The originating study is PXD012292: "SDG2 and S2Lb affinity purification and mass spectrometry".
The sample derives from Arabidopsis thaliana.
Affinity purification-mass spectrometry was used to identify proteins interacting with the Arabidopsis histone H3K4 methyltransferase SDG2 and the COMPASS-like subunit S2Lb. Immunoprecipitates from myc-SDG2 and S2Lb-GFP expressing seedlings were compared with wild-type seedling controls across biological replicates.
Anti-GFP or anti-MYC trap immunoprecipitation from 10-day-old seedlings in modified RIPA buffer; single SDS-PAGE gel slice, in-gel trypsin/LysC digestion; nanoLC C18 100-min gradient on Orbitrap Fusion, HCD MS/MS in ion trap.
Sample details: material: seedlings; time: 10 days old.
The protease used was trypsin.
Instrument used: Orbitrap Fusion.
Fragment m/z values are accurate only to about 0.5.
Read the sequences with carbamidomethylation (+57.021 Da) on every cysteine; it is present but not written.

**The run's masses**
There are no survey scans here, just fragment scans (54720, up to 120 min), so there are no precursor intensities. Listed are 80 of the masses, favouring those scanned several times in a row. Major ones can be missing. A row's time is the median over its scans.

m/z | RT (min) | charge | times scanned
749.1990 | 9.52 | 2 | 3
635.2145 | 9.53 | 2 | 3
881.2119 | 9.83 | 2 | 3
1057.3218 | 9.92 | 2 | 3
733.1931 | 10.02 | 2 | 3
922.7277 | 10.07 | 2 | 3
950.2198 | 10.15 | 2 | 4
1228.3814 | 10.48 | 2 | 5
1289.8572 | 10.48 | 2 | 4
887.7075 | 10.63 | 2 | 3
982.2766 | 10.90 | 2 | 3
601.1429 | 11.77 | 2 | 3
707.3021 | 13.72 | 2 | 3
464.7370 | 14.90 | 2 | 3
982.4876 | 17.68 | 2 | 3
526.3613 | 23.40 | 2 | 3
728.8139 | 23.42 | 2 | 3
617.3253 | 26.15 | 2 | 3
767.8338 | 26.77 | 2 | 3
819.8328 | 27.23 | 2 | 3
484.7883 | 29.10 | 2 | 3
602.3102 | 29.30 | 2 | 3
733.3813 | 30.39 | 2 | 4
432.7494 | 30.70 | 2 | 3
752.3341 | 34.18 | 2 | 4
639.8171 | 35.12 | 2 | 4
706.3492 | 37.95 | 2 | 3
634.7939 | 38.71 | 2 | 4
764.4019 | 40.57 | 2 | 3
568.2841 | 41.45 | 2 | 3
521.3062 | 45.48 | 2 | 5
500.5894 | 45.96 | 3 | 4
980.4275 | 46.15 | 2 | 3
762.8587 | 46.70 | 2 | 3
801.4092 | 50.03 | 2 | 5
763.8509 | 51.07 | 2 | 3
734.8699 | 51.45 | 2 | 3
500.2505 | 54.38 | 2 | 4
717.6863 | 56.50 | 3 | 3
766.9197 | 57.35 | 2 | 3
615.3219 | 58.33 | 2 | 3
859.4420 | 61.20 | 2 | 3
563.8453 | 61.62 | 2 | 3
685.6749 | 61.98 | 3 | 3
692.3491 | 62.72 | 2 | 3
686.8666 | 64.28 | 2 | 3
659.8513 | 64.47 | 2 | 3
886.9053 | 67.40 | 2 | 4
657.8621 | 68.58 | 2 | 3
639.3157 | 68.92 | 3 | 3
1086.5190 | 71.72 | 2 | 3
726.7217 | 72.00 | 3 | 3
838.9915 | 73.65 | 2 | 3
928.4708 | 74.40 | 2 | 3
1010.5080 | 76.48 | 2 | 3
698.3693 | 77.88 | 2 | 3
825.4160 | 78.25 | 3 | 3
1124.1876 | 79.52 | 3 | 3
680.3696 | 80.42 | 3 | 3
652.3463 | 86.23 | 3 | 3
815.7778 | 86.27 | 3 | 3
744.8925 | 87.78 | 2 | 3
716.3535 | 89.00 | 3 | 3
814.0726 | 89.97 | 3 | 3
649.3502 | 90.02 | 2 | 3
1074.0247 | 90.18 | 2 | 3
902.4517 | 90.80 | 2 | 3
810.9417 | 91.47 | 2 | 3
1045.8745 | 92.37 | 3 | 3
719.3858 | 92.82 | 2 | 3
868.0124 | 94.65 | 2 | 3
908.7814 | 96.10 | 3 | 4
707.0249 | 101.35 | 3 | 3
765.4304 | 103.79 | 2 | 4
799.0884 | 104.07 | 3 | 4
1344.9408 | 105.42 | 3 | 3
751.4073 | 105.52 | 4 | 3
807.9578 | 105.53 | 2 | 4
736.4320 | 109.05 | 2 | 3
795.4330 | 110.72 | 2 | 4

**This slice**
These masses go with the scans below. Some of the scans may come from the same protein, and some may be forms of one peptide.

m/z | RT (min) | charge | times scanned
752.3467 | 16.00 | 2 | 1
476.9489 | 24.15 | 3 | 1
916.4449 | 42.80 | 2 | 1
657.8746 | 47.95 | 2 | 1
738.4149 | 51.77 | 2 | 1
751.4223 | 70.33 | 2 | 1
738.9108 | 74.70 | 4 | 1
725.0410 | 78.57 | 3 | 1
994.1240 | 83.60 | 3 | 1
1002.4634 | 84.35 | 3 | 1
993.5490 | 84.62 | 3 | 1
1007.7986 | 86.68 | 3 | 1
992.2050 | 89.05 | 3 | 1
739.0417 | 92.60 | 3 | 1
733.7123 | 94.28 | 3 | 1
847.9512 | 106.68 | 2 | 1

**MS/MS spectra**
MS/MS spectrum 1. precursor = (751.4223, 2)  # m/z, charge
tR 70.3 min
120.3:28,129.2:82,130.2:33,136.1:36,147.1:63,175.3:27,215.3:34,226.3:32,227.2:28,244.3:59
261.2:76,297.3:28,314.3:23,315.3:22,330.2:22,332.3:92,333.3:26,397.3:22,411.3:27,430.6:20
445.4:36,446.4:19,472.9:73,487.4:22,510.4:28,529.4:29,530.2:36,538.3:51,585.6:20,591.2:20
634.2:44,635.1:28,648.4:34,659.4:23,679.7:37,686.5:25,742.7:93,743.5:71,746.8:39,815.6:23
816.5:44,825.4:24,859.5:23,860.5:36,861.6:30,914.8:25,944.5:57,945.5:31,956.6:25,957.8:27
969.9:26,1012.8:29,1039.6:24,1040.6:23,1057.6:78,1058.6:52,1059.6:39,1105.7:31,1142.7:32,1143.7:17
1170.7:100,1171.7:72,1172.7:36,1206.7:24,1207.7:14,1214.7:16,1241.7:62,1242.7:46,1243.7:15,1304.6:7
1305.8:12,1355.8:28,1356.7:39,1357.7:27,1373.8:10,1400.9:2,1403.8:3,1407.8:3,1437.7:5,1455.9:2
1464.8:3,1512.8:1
Ranking:
1) (+26)-IRDLYEQLIANK (tentative, 40%)
Identified fragments: y1 147.1 | y2 261.2 | y3 332.3 | y4 445.4 | y6 686.5 | y7 815.6 | y10 1206.7 | b3 411.3 | b6 816.5 | b7 944.5 | b7²⁺ 472.9 | b8 1057.6 | b8²⁺ 529.4 | b9 1170.7 | b10 1241.7 | b11 1355.8 | y1-H2O 129.2 | b8-H2O 1039.6 | a5 659.4 | prec-H2O²⁺ 742.7 | imm Y 136.1 | b7 isotope 945.5 | b8 isotope 1058.6 | b9 isotope 1171.7 | y10 isotope 1207.7 | b10 isotope 1242.7

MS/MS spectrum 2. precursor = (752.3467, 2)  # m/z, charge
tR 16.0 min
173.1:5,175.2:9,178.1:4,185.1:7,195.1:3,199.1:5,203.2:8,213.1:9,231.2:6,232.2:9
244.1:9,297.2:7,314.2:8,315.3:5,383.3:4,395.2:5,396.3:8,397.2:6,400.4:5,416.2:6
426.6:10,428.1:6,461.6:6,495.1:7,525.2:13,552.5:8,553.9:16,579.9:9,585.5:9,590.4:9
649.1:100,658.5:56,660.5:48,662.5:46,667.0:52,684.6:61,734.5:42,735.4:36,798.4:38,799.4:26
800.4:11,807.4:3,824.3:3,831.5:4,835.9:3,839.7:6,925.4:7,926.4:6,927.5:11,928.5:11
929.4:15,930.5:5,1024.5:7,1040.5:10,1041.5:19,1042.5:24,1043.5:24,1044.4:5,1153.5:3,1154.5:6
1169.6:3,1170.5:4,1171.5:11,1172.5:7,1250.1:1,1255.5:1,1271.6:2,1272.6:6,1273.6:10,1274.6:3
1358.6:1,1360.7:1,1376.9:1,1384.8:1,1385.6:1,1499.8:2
Ranking:
1) IAEM(ox)LQHNSSDSR (speculative, 30%)
Identified fragments: y1 175.2 | y9 1043.5 | y11²⁺ 660.5 | b2 185.1 | b3 314.2 | b9 1040.5 | y2-H2O 244.1 | b3-NH3 297.2 | a8 925.4 | y9 isotope 1044.4

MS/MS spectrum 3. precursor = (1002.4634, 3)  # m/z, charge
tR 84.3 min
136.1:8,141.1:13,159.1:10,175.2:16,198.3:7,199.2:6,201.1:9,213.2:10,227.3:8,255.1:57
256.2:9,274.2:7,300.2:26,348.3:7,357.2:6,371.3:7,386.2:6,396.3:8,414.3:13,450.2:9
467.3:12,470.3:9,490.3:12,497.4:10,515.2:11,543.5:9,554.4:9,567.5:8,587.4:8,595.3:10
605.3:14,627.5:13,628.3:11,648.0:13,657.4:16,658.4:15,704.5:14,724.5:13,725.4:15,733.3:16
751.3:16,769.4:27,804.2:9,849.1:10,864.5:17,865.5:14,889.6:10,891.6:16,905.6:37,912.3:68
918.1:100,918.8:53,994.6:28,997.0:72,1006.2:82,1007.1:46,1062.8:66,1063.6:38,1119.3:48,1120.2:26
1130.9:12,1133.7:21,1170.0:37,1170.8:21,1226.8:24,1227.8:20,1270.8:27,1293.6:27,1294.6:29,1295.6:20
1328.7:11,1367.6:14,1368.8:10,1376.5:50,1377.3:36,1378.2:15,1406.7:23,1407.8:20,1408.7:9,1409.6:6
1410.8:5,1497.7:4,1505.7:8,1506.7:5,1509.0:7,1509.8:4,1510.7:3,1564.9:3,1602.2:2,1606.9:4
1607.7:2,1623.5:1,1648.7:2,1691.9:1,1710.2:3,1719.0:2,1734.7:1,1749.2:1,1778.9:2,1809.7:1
Ranking:
1) (+26)-GGNPDSNTLISDTTTVICLDDYHSLDR (fair, 80%)
Identified fragments: y1 175.2 | y4 490.3 | y5 627.5 | y7 905.6 | y9 1133.7 | y9²⁺ 567.5 | y10 1293.6 | y11 1406.7 | y12 1505.7 | y13 1606.9 | y13²⁺ 804.2 | y17²⁺ 1006.2 | y18²⁺ 1062.8 | y19²⁺ 1119.3 | y20²⁺ 1170.0 | y21²⁺ 1226.8 | y24²⁺ 1376.5 | y24³⁺ 918.1 | b2 141.1 | b3 255.1 | b5 467.3 | b6 554.4 | b8 769.4 | y3-NH3 386.2 | b5-NH3 450.2 | b9-H2O 864.5 | a3 227.3 | b8-H2O or b15²⁺ 751.3 | imm Y 136.1 | y11 isotope 1407.8 | y12 isotope 1506.7 | y13 isotope 1607.7

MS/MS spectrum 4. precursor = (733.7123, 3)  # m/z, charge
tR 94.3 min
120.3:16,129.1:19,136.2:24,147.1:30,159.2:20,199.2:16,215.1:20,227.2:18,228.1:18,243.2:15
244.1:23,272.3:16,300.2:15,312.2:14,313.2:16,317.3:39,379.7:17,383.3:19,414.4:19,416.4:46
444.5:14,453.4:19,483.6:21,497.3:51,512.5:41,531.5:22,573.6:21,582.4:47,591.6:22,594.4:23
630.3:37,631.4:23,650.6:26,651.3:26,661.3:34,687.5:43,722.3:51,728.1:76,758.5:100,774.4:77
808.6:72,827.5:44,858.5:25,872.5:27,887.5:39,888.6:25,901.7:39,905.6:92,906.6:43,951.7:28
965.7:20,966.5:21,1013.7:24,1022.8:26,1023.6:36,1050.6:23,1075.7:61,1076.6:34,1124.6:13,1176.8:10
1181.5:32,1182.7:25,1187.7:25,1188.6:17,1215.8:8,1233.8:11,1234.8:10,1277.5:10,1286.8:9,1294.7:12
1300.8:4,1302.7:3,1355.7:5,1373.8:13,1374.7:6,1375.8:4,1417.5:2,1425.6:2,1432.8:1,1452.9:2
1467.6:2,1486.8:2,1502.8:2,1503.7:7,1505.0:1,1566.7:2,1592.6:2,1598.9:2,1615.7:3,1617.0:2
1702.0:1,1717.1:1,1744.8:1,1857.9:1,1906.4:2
Ranking:
1) (+26)-HADFPGSNNGTGLFQTIVGLK (speculative, 30%)
Identified fragments: y1 147.1 | y3 317.3 | y3²⁺ 159.2 | y4 416.4 | y6 630.3 | y7 758.5 | y8 905.6 | y8²⁺ 453.4 | y10 1075.7 | y11 1176.8 | y12 1233.8 | b4 497.3 | b5 594.4 | b6 651.3 | b9 966.5 | b9²⁺ 483.6 | b10 1023.6 | b10²⁺ 512.5 | b11 1124.6 | b12 1181.5 | b12²⁺ 591.6 | b13 1294.7 | y1-H2O 129.1 | y2-NH3 243.2 | y3-NH3 300.2 | y12-H2O 1215.8 | b12-H2O²⁺ 582.4 | a1 136.2 | prec-H2O³⁺ 728.1 | imm F 120.3 | y8 isotope 906.6 | y10 isotope 1076.6 | b12 isotope 1182.7 | y12 isotope 1234.8

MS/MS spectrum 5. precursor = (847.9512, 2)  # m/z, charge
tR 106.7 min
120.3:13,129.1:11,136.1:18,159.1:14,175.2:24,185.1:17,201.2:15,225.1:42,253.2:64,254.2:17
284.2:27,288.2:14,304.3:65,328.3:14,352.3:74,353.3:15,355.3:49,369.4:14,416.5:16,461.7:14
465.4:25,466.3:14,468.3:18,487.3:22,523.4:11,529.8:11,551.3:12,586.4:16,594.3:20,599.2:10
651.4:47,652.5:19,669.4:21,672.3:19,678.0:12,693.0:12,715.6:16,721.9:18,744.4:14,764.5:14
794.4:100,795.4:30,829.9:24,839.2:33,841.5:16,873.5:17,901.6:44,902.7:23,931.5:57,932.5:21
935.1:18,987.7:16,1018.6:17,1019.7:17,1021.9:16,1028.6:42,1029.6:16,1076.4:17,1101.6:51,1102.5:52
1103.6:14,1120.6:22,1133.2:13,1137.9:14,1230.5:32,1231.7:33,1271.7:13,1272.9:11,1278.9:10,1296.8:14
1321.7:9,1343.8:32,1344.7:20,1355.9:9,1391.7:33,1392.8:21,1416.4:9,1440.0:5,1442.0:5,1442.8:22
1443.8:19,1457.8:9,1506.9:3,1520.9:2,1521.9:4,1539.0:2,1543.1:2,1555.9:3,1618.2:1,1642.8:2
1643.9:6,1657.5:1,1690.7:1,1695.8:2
Ranking:
1) (+26)-ILVIEGLHPMFDER (good, 85%)
Identified fragments: y1 175.2 | y2 304.3 | y6 794.4 | y7 931.5 | y9 1101.6 | y9²⁺ 551.3 | y10 1230.5 | y11 1343.8 | y11²⁺ 672.3 | y12 1442.8 | y12²⁺ 721.9 | y13 1555.9 | b2 253.2 | b3 352.3 | b4 465.4 | b6 651.4 | b7 764.5 | b8 901.6 | b12 1391.7 | b13 1520.9 | y13-NH3 1539.0 | a2 225.1 | prec-H2O²⁺ 839.2 | imm F 120.3 | b3 isotope 353.3 | b6 isotope 652.5 | y6 isotope 795.4 | b8 isotope 902.7 | y7 isotope 932.5 | y11 isotope 1344.7 | b12 isotope 1392.8 | y12 isotope 1443.8

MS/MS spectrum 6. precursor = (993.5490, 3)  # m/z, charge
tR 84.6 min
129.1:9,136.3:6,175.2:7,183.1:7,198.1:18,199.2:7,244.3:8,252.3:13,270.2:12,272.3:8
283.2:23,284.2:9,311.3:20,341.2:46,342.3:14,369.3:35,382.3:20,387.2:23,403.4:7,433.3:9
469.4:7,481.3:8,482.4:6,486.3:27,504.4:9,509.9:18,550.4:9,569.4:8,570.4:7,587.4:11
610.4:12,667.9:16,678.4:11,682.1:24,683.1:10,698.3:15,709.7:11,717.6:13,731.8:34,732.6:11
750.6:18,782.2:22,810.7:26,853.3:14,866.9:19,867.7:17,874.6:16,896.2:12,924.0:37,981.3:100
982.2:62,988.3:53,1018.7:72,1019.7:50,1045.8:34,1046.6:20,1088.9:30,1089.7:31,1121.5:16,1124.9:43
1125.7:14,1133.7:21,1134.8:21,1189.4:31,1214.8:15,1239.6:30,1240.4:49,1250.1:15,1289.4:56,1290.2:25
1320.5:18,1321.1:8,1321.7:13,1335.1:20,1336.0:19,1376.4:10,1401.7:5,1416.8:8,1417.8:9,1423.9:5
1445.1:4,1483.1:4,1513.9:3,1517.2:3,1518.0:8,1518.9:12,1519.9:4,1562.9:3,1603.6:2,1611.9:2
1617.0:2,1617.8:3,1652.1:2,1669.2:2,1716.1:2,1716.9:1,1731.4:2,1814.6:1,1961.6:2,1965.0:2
Ranking:
1) (+26)-NGIAVEKPIYNHVTGLLDPPELIQPPK (fair, 80%)
Identified fragments: y2 244.3 | y3 341.2 | y4 469.4 | y9 1018.7 | y9²⁺ 509.9 | y14 1518.0 | y15 1617.0 | y20²⁺ 1121.5 | y22²⁺ 1250.1 | y24²⁺ 1335.1 | b2 198.1 | b3 311.3 | b4 382.3 | b5 481.3 | b6 610.4 | b12²⁺ 682.1 | b13²⁺ 731.8 | b14 1562.9 | b14²⁺ 782.2 | b15²⁺ 810.7 | b18²⁺ 981.3 | y1-H2O 129.1 | y6-NH3 678.4 | y14-H2O²⁺ 750.6 | a3 283.2 | b16²⁺ or y23³⁺ 866.9 | y10 or b21-H2O²⁺ 1133.7 | y9 isotope 1019.7

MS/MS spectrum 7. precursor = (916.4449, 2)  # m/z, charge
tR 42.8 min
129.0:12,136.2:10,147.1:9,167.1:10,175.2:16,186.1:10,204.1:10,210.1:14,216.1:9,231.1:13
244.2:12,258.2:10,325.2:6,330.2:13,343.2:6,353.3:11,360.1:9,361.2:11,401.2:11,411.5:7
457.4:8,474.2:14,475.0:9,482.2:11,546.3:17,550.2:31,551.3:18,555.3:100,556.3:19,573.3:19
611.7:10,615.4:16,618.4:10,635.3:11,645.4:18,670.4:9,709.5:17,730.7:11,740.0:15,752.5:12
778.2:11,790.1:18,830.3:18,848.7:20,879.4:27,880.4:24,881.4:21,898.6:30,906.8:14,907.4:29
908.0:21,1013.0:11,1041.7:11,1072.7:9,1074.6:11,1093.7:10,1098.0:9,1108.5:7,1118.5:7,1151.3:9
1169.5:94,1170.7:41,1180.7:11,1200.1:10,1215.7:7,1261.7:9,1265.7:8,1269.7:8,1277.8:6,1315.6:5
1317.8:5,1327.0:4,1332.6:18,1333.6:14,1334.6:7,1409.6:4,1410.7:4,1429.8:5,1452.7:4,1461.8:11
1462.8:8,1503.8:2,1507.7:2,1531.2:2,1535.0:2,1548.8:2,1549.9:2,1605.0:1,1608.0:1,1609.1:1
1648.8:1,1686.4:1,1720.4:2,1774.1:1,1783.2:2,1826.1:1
Ranking:
1) VASIEYPNGSGSDPPSVR (firm, 99%)
Identified fragments: y1 175.2 | y3 361.2 | y5 555.3 | y6 670.4 | y11 1072.7 | y12 1169.5 | y13 1332.6 | y14 1461.8 | b3 258.2 | b13 1277.8 | y13-NH3 1315.6 | b4-H2O 353.3 | b5-H2O 482.2 | b6-H2O 645.4 | a6 635.3 | prec-H2O²⁺ 907.4 | imm Y 136.2 | y5 isotope 556.3 | y12 isotope 1170.7 | y13 isotope 1333.6 | y14 isotope 1462.8

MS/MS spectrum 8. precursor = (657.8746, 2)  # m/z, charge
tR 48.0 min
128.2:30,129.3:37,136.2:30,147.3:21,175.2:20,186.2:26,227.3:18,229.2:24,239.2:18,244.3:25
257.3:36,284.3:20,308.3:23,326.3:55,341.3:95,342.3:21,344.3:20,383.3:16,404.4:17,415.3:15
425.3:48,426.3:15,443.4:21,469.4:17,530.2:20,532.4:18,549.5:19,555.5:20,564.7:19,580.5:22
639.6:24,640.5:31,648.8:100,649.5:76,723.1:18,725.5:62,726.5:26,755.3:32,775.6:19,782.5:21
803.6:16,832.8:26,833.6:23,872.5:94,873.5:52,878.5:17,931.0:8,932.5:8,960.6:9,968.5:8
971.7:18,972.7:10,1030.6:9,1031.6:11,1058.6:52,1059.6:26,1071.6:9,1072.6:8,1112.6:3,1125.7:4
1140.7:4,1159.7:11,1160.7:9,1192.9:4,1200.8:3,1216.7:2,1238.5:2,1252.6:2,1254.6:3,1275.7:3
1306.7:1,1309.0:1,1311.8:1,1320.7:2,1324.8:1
Ranking:
1) (ac)-LTSVFGGAAKPPK (fair, 80%)
Identified fragments: y1 147.3 | y2 244.3 | y3 341.3 | y4 469.4 | y8 725.5 | y9 872.5 | y10 971.7 | y11 1058.6 | y12 1159.7 | y12²⁺ 580.5 | b2 257.3 | b3 344.3 | b4 443.4 | b8 775.6 | b11 1071.6 | y1-H2O 129.3 | y2-NH3 227.3 | b2-H2O 239.2 | b3-H2O 326.3 | b4-H2O 425.3 | a1 128.2 | a2 229.2 | a4 415.3 | a12 1140.7 | prec-H2O²⁺ 648.8 | b4-H2O isotope 426.3 | y8 isotope 726.5 | y9 isotope 873.5 | y10 isotope 972.7 | y11 isotope 1059.6 | b11 isotope 1072.6 | y12 isotope 1160.7

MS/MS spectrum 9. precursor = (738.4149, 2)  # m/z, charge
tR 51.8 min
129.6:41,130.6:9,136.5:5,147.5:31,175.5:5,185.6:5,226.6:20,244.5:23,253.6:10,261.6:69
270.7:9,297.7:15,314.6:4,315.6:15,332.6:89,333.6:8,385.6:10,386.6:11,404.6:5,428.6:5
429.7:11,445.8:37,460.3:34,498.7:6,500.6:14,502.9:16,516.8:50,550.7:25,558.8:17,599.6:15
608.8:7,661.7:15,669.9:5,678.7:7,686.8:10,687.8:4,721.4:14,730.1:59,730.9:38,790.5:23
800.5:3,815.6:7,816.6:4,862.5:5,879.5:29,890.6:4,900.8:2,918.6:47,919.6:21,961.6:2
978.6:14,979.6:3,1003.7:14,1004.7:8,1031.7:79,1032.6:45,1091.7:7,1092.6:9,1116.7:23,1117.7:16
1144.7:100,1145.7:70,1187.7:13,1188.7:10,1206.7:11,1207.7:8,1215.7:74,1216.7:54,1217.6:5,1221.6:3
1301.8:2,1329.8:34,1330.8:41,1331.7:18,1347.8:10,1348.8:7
Ranking:
1) IRDLYEQLIANK (firm, 99%)
Identified fragments: y7 815.6 | y8 978.6 | y9 1091.7 | y10 1206.7 | b6 790.5 | b7 918.6 | b8 1031.7 | b9 1144.7 | b10 1215.7 | b11 1329.8 | y8-NH3 961.6 | a7 890.6 | a8 1003.7 | a9 1116.7 | a11 1301.8 | y7 isotope 816.6 | b7 isotope 919.6 | y8 isotope 979.6 | b8 isotope 1032.6 | b9 isotope 1145.7 | y10 isotope 1207.7 | b10 isotope 1216.7

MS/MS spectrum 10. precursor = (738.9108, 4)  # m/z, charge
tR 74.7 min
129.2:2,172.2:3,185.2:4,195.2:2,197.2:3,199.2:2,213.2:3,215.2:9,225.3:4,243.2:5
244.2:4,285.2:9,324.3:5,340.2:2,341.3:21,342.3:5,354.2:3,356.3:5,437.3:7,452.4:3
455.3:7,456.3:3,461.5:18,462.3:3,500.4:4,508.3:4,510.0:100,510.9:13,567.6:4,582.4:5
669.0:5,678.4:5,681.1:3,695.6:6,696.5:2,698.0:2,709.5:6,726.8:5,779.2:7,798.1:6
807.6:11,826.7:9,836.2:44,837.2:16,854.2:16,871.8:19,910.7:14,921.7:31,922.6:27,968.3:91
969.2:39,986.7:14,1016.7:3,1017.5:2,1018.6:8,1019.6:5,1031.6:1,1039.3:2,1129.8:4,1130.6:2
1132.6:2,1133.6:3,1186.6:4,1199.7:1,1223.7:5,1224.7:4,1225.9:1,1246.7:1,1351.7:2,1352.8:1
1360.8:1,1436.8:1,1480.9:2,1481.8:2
Ranking:
1) NGIAVEKPIYNHVTGLLDPPELIQPPK (firm, 99%)
Identified fragments: y3 341.3 | y5 582.4 | y6 695.6 | y8 921.7 | y8²⁺ 461.5 | y9 1018.6 | y9²⁺ 510.0 | y10 1133.6 | y10²⁺ 567.6 | y11 1246.7 | b2 172.2 | b3 285.2 | b4 356.3 | b5 455.3 | b11 1199.7 | b12²⁺ 669.0 | b16²⁺ 854.2 | b17²⁺ 910.7 | b18²⁺ 968.3 | b21²⁺ 1129.8 | b24³⁺ 871.8 | y1-H2O 129.2 | y3-NH3 324.3 | y7-NH3 807.6 | b5-H2O 437.3 | b5 isotope 456.3 | y6 isotope 696.5 | y9 isotope 1019.6

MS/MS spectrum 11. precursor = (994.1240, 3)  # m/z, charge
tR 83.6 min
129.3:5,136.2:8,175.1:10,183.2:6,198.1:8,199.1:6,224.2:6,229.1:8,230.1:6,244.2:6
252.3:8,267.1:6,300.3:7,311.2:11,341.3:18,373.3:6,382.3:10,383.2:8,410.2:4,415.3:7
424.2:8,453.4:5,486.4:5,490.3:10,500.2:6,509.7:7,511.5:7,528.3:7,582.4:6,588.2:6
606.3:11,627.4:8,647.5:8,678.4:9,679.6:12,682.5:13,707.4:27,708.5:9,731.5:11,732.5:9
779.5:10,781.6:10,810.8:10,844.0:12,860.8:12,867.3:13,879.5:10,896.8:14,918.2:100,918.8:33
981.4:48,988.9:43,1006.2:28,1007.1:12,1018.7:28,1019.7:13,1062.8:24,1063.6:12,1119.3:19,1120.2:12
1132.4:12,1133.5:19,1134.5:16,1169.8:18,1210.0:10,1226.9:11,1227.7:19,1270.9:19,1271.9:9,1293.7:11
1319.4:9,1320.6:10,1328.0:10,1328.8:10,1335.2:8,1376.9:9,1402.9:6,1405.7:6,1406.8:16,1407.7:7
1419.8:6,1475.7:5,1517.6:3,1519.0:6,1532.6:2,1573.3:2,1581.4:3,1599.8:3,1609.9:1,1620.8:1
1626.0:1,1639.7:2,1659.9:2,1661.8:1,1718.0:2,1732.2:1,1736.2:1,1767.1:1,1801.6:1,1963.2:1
Ranking:
1) GGNPDSN(deam)TLISDTTTVICLDDYHSLDR (fair, 80%)
Identified fragments: y1 175.1 | y4 490.3 | y5 627.4 | y7²⁺ 453.4 | y9 1133.5 | y10 1293.7 | y10²⁺ 647.5 | y11 1406.8 | y17²⁺ 1006.2 | y18²⁺ 1062.8 | y19²⁺ 1119.3 | y20²⁺ 1169.8 | y22²⁺ 1270.9 | y23²⁺ 1328.0 | y24²⁺ 1376.9 | y24³⁺ 918.2 | b3 229.1 | b6 528.3 | b15 1475.7 | b19²⁺ 981.4 | b5-NH3 424.2 | a6 500.2 | prec-NH3³⁺ 988.9 | imm Y 136.2 | y9 isotope 1134.5 | y11 isotope 1407.7

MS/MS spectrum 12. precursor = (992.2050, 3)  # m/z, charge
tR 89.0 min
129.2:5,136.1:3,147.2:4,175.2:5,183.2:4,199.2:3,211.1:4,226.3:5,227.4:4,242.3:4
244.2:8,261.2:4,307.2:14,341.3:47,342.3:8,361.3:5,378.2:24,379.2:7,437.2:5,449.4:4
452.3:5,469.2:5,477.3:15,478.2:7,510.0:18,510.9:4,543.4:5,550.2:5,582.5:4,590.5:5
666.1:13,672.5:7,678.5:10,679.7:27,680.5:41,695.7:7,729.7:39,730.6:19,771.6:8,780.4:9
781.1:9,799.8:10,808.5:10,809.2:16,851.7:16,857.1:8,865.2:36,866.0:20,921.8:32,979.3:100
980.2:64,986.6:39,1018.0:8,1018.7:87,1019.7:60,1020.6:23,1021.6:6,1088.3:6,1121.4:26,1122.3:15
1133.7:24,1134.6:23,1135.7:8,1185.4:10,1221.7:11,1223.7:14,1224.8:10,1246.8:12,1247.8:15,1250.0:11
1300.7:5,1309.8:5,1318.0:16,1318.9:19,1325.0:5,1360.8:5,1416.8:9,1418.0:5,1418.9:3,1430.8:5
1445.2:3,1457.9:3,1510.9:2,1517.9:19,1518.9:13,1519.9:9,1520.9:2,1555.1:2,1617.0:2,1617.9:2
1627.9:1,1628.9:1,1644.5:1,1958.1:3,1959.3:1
Ranking: unassigned

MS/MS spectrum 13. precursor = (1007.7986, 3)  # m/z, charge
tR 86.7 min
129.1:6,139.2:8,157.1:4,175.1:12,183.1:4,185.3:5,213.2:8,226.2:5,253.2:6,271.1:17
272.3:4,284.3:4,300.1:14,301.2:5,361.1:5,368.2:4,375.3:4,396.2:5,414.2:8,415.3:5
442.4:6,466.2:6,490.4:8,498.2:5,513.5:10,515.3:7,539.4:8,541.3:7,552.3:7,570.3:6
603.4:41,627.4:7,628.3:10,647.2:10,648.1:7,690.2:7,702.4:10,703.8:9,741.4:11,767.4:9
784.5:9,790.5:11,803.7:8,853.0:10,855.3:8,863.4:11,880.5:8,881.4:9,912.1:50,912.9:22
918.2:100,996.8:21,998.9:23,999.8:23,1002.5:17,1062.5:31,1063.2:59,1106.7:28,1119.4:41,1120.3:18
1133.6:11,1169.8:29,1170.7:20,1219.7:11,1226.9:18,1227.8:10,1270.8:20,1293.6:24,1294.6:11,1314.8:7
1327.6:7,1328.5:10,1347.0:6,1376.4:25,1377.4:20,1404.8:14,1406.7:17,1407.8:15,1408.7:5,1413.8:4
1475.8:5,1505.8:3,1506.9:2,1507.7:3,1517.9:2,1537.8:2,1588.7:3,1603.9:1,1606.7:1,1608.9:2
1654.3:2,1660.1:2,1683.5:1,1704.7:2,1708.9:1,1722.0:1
Ranking:
1) (ac)-GGNPDSNTLISDTTTVICLDDYHSLDR (fair, 80%)
Identified fragments: y1 175.1 | y4 490.4 | y5 627.4 | y6 790.5 | y9 1133.6 | y10 1293.6 | y10²⁺ 647.2 | y11 1406.7 | y11²⁺ 703.8 | y12 1505.8 | y13 1606.7 | y18²⁺ 1062.5 | y19²⁺ 1119.4 | y20²⁺ 1169.8 | y21²⁺ 1226.9 | y23²⁺ 1327.6 | y24²⁺ 1376.4 | y24³⁺ 918.2 | b2 157.1 | b3 271.1 | b4 368.2 | b6 570.3 | b13 1314.8 | y13-H2O 1588.7 | y24-H2O³⁺ 912.1 | b2-H2O 139.2 | b3-H2O 253.2 | b5-NH3 466.2 | b6-H2O 552.3 | b8-H2O 767.4 | b9-H2O 880.5 | b9-NH3 881.4 | a2 129.1 | y10 isotope 1294.6 | y11 isotope 1407.8 | y12 isotope 1506.9

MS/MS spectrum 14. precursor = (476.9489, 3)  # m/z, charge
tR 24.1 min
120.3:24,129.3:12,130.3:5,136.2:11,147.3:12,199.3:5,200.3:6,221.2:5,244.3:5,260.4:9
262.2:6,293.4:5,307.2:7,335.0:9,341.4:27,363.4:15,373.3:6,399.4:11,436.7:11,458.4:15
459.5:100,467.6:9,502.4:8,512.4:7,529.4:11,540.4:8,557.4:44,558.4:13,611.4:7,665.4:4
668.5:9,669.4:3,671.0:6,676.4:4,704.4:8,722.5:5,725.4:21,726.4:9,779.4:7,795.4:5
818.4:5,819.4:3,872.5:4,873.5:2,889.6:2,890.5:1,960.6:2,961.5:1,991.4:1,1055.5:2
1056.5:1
Ranking:
1) RLTSVFGGAAKPPK (firm, 99%)
Identified fragments: y1 147.3 | y2 244.3 | y3 341.4 | y6 611.4 | y7 668.5 | y7²⁺ 335.0 | y8 725.4 | y8²⁺ 363.4 | y9 872.5 | b4 458.4 | b5 557.4 | b6 704.4 | b8 818.4 | b9 889.6 | b10 960.6 | a6 676.4 | a1 or y1-H2O 129.3 | imm F 120.3 | b5 isotope 558.4 | y7 isotope 669.4 | y8 isotope 726.4 | b8 isotope 819.4 | y9 isotope 873.5 | b10 isotope 961.5

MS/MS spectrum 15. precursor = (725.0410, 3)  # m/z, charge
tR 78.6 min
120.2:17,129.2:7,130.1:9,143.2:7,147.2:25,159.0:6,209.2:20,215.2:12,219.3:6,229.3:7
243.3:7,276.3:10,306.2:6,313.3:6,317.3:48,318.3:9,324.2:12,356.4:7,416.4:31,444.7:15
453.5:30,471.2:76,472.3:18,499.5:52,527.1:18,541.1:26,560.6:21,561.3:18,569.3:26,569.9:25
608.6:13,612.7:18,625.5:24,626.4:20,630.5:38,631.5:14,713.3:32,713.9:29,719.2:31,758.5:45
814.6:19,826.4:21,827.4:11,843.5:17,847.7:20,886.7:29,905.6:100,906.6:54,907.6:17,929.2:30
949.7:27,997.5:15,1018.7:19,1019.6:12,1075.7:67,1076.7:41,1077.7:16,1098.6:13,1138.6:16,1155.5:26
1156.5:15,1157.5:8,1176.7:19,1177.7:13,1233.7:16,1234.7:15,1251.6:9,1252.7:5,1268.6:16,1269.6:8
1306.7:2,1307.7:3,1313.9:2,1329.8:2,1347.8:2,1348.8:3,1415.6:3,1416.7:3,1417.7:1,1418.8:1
Ranking:
1) HADFPGSNNGTGLFQTIVGLK (firm, 99%)
Identified fragments: y1 147.2 | y3 317.3 | y3²⁺ 159.0 | y4 416.4 | y6 630.5 | y7 758.5 | y8 905.6 | y8²⁺ 453.5 | y9 1018.7 | y10 1075.7 | y11 1176.7 | y12 1233.7 | y13 1347.8 | b2 209.2 | b3 324.2 | b4 471.2 | b6 625.5 | b6²⁺ 313.3 | b8 826.4 | b10 997.5 | b10²⁺ 499.5 | b11 1098.6 | b12 1155.5 | b13 1268.6 | b14 1415.6 | b18²⁺ 929.2 | y1-H2O 129.2 | y1-NH3 130.1 | y2-NH3 243.3 | y12-H2O²⁺ 608.6 | y13-H2O 1329.8 | b3-H2O 306.2 | b12-H2O²⁺ 569.3 | b13-NH3 1251.6 | prec-H2O³⁺ 719.2 | imm F 120.2 | b4 isotope 472.3 | y6 isotope 631.5 | b8 isotope 827.4 | y8 isotope 906.6 | y9 isotope 1019.6 | y10 isotope 1076.7 | b12 isotope 1156.5 | y11 isotope 1177.7 | y12 isotope 1234.7 | b13-NH3 isotope 1252.7 | b13 isotope 1269.6 | b14 isotope 1416.7

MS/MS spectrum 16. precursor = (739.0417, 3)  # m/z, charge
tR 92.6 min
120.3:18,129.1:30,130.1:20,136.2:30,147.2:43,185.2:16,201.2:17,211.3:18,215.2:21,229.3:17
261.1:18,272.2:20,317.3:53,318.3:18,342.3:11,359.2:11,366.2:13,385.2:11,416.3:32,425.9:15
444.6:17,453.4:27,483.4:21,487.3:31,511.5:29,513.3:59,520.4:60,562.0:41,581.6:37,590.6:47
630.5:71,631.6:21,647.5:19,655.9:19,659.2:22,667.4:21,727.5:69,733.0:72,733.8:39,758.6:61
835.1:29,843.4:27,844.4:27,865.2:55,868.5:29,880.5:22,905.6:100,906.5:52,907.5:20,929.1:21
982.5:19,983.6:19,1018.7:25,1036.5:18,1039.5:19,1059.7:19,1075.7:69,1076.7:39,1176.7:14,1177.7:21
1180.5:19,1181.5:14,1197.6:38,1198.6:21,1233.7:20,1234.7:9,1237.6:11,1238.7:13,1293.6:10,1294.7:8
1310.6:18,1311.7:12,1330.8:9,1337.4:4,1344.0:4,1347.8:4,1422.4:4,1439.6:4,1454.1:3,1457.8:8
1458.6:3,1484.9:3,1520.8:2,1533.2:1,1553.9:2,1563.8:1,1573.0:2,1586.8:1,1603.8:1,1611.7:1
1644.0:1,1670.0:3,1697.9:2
Ranking:
1) (ac)-HADFPGSNNGTGLFQTIVGLK (speculative, 25%)
Identified fragments: y1 147.2 | y3 317.3 | y4 416.3 | y6 630.5 | y7 758.6 | y8 905.6 | y8²⁺ 453.4 | y9 1018.7 | y10 1075.7 | y11 1176.7 | y12 1233.7 | y13 1347.8 | b3 366.2 | b4 513.3 | b6 667.4 | b8 868.5 | b9 982.5 | b10 1039.5 | b10²⁺ 520.4 | b12 1197.6 | b13 1310.6 | b13²⁺ 655.9 | b14 1457.8 | y1-H2O 129.1 | y13-NH3 1330.8 | b11-H2O²⁺ 562.0 | b12-NH3 1180.5 | b13-NH3 1293.6 | b14-H2O 1439.6 | b16-H2O²⁺ 835.1 | b10-H2O²⁺ or y5-H2O 511.5 | prec-H2O³⁺ 733.0 | imm F 120.3 | y6 isotope 631.6 | y8 isotope 906.5 | y10 isotope 1076.7 | b12-NH3 isotope 1181.5 | b12 isotope 1198.6 | y12 isotope 1234.7 | b13-NH3 isotope 1294.7 | b13 isotope 1311.7 | b14 isotope 1458.6

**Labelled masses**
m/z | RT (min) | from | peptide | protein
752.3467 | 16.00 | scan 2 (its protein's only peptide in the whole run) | IAEM(ox)LQHNSSDSR (only a guess) | KIN12D, if the peptide is right (rests on one peptide)
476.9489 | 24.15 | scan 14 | RLTSVFGGAAKPPK | At1g32060
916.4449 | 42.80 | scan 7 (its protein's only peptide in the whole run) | VASIEYPNGSGSDPPSVR | FAD/NAD(P)-binding oxidoreductase family protein (Q9SF45) (rests on one peptide)
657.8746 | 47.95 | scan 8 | (ac)-LTSVFGGAAKPPK (uncertain) | At1g32060, if the peptide is right
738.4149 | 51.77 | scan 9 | IRDLYEQLIANK | At1g32060
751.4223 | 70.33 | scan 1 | (+26)-IRDLYEQLIANK (only a guess) | At1g32060, if the peptide is right
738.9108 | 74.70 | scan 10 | NGIAVEKPIYNHVTGLLDPPELIQPPK | At1g32060
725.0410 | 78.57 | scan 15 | HADFPGSNNGTGLFQTIVGLK | At1g32060
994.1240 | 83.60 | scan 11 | GGNPDSN(deam)TLISDTTTVICLDDYHSLDR (uncertain) | At1g32060, if the peptide is right
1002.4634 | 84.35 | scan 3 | (+26)-GGNPDSNTLISDTTTVICLDDYHSLDR (uncertain) | At1g32060, if the peptide is right
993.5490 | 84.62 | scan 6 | (+26)-NGIAVEKPIYNHVTGLLDPPELIQPPK (uncertain) | At1g32060, if the peptide is right
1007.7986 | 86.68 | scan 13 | (ac)-GGNPDSNTLISDTTTVICLDDYHSLDR (uncertain) | At1g32060, if the peptide is right
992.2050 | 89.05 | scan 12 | unlabelled | -
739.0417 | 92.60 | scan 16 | (ac)-HADFPGSNNGTGLFQTIVGLK (only a guess) | At1g32060, if the peptide is right
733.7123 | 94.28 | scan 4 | (+26)-HADFPGSNNGTGLFQTIVGLK (only a guess) | At1g32060, if the peptide is right
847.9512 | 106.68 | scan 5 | (+26)-ILVIEGLHPMFDER | At1g32060

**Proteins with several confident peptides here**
- Scans 5, 9, 10, 14 and 15: 5 peptides of Phosphoribulokinase, chloroplastic (At1g32060, P25697). These scans cover residues 69-82, 139-179 and 354-386 of its 395 residues. Scans 1, 3, 4, 6, 8, 11, 13 and 16 may belong here too.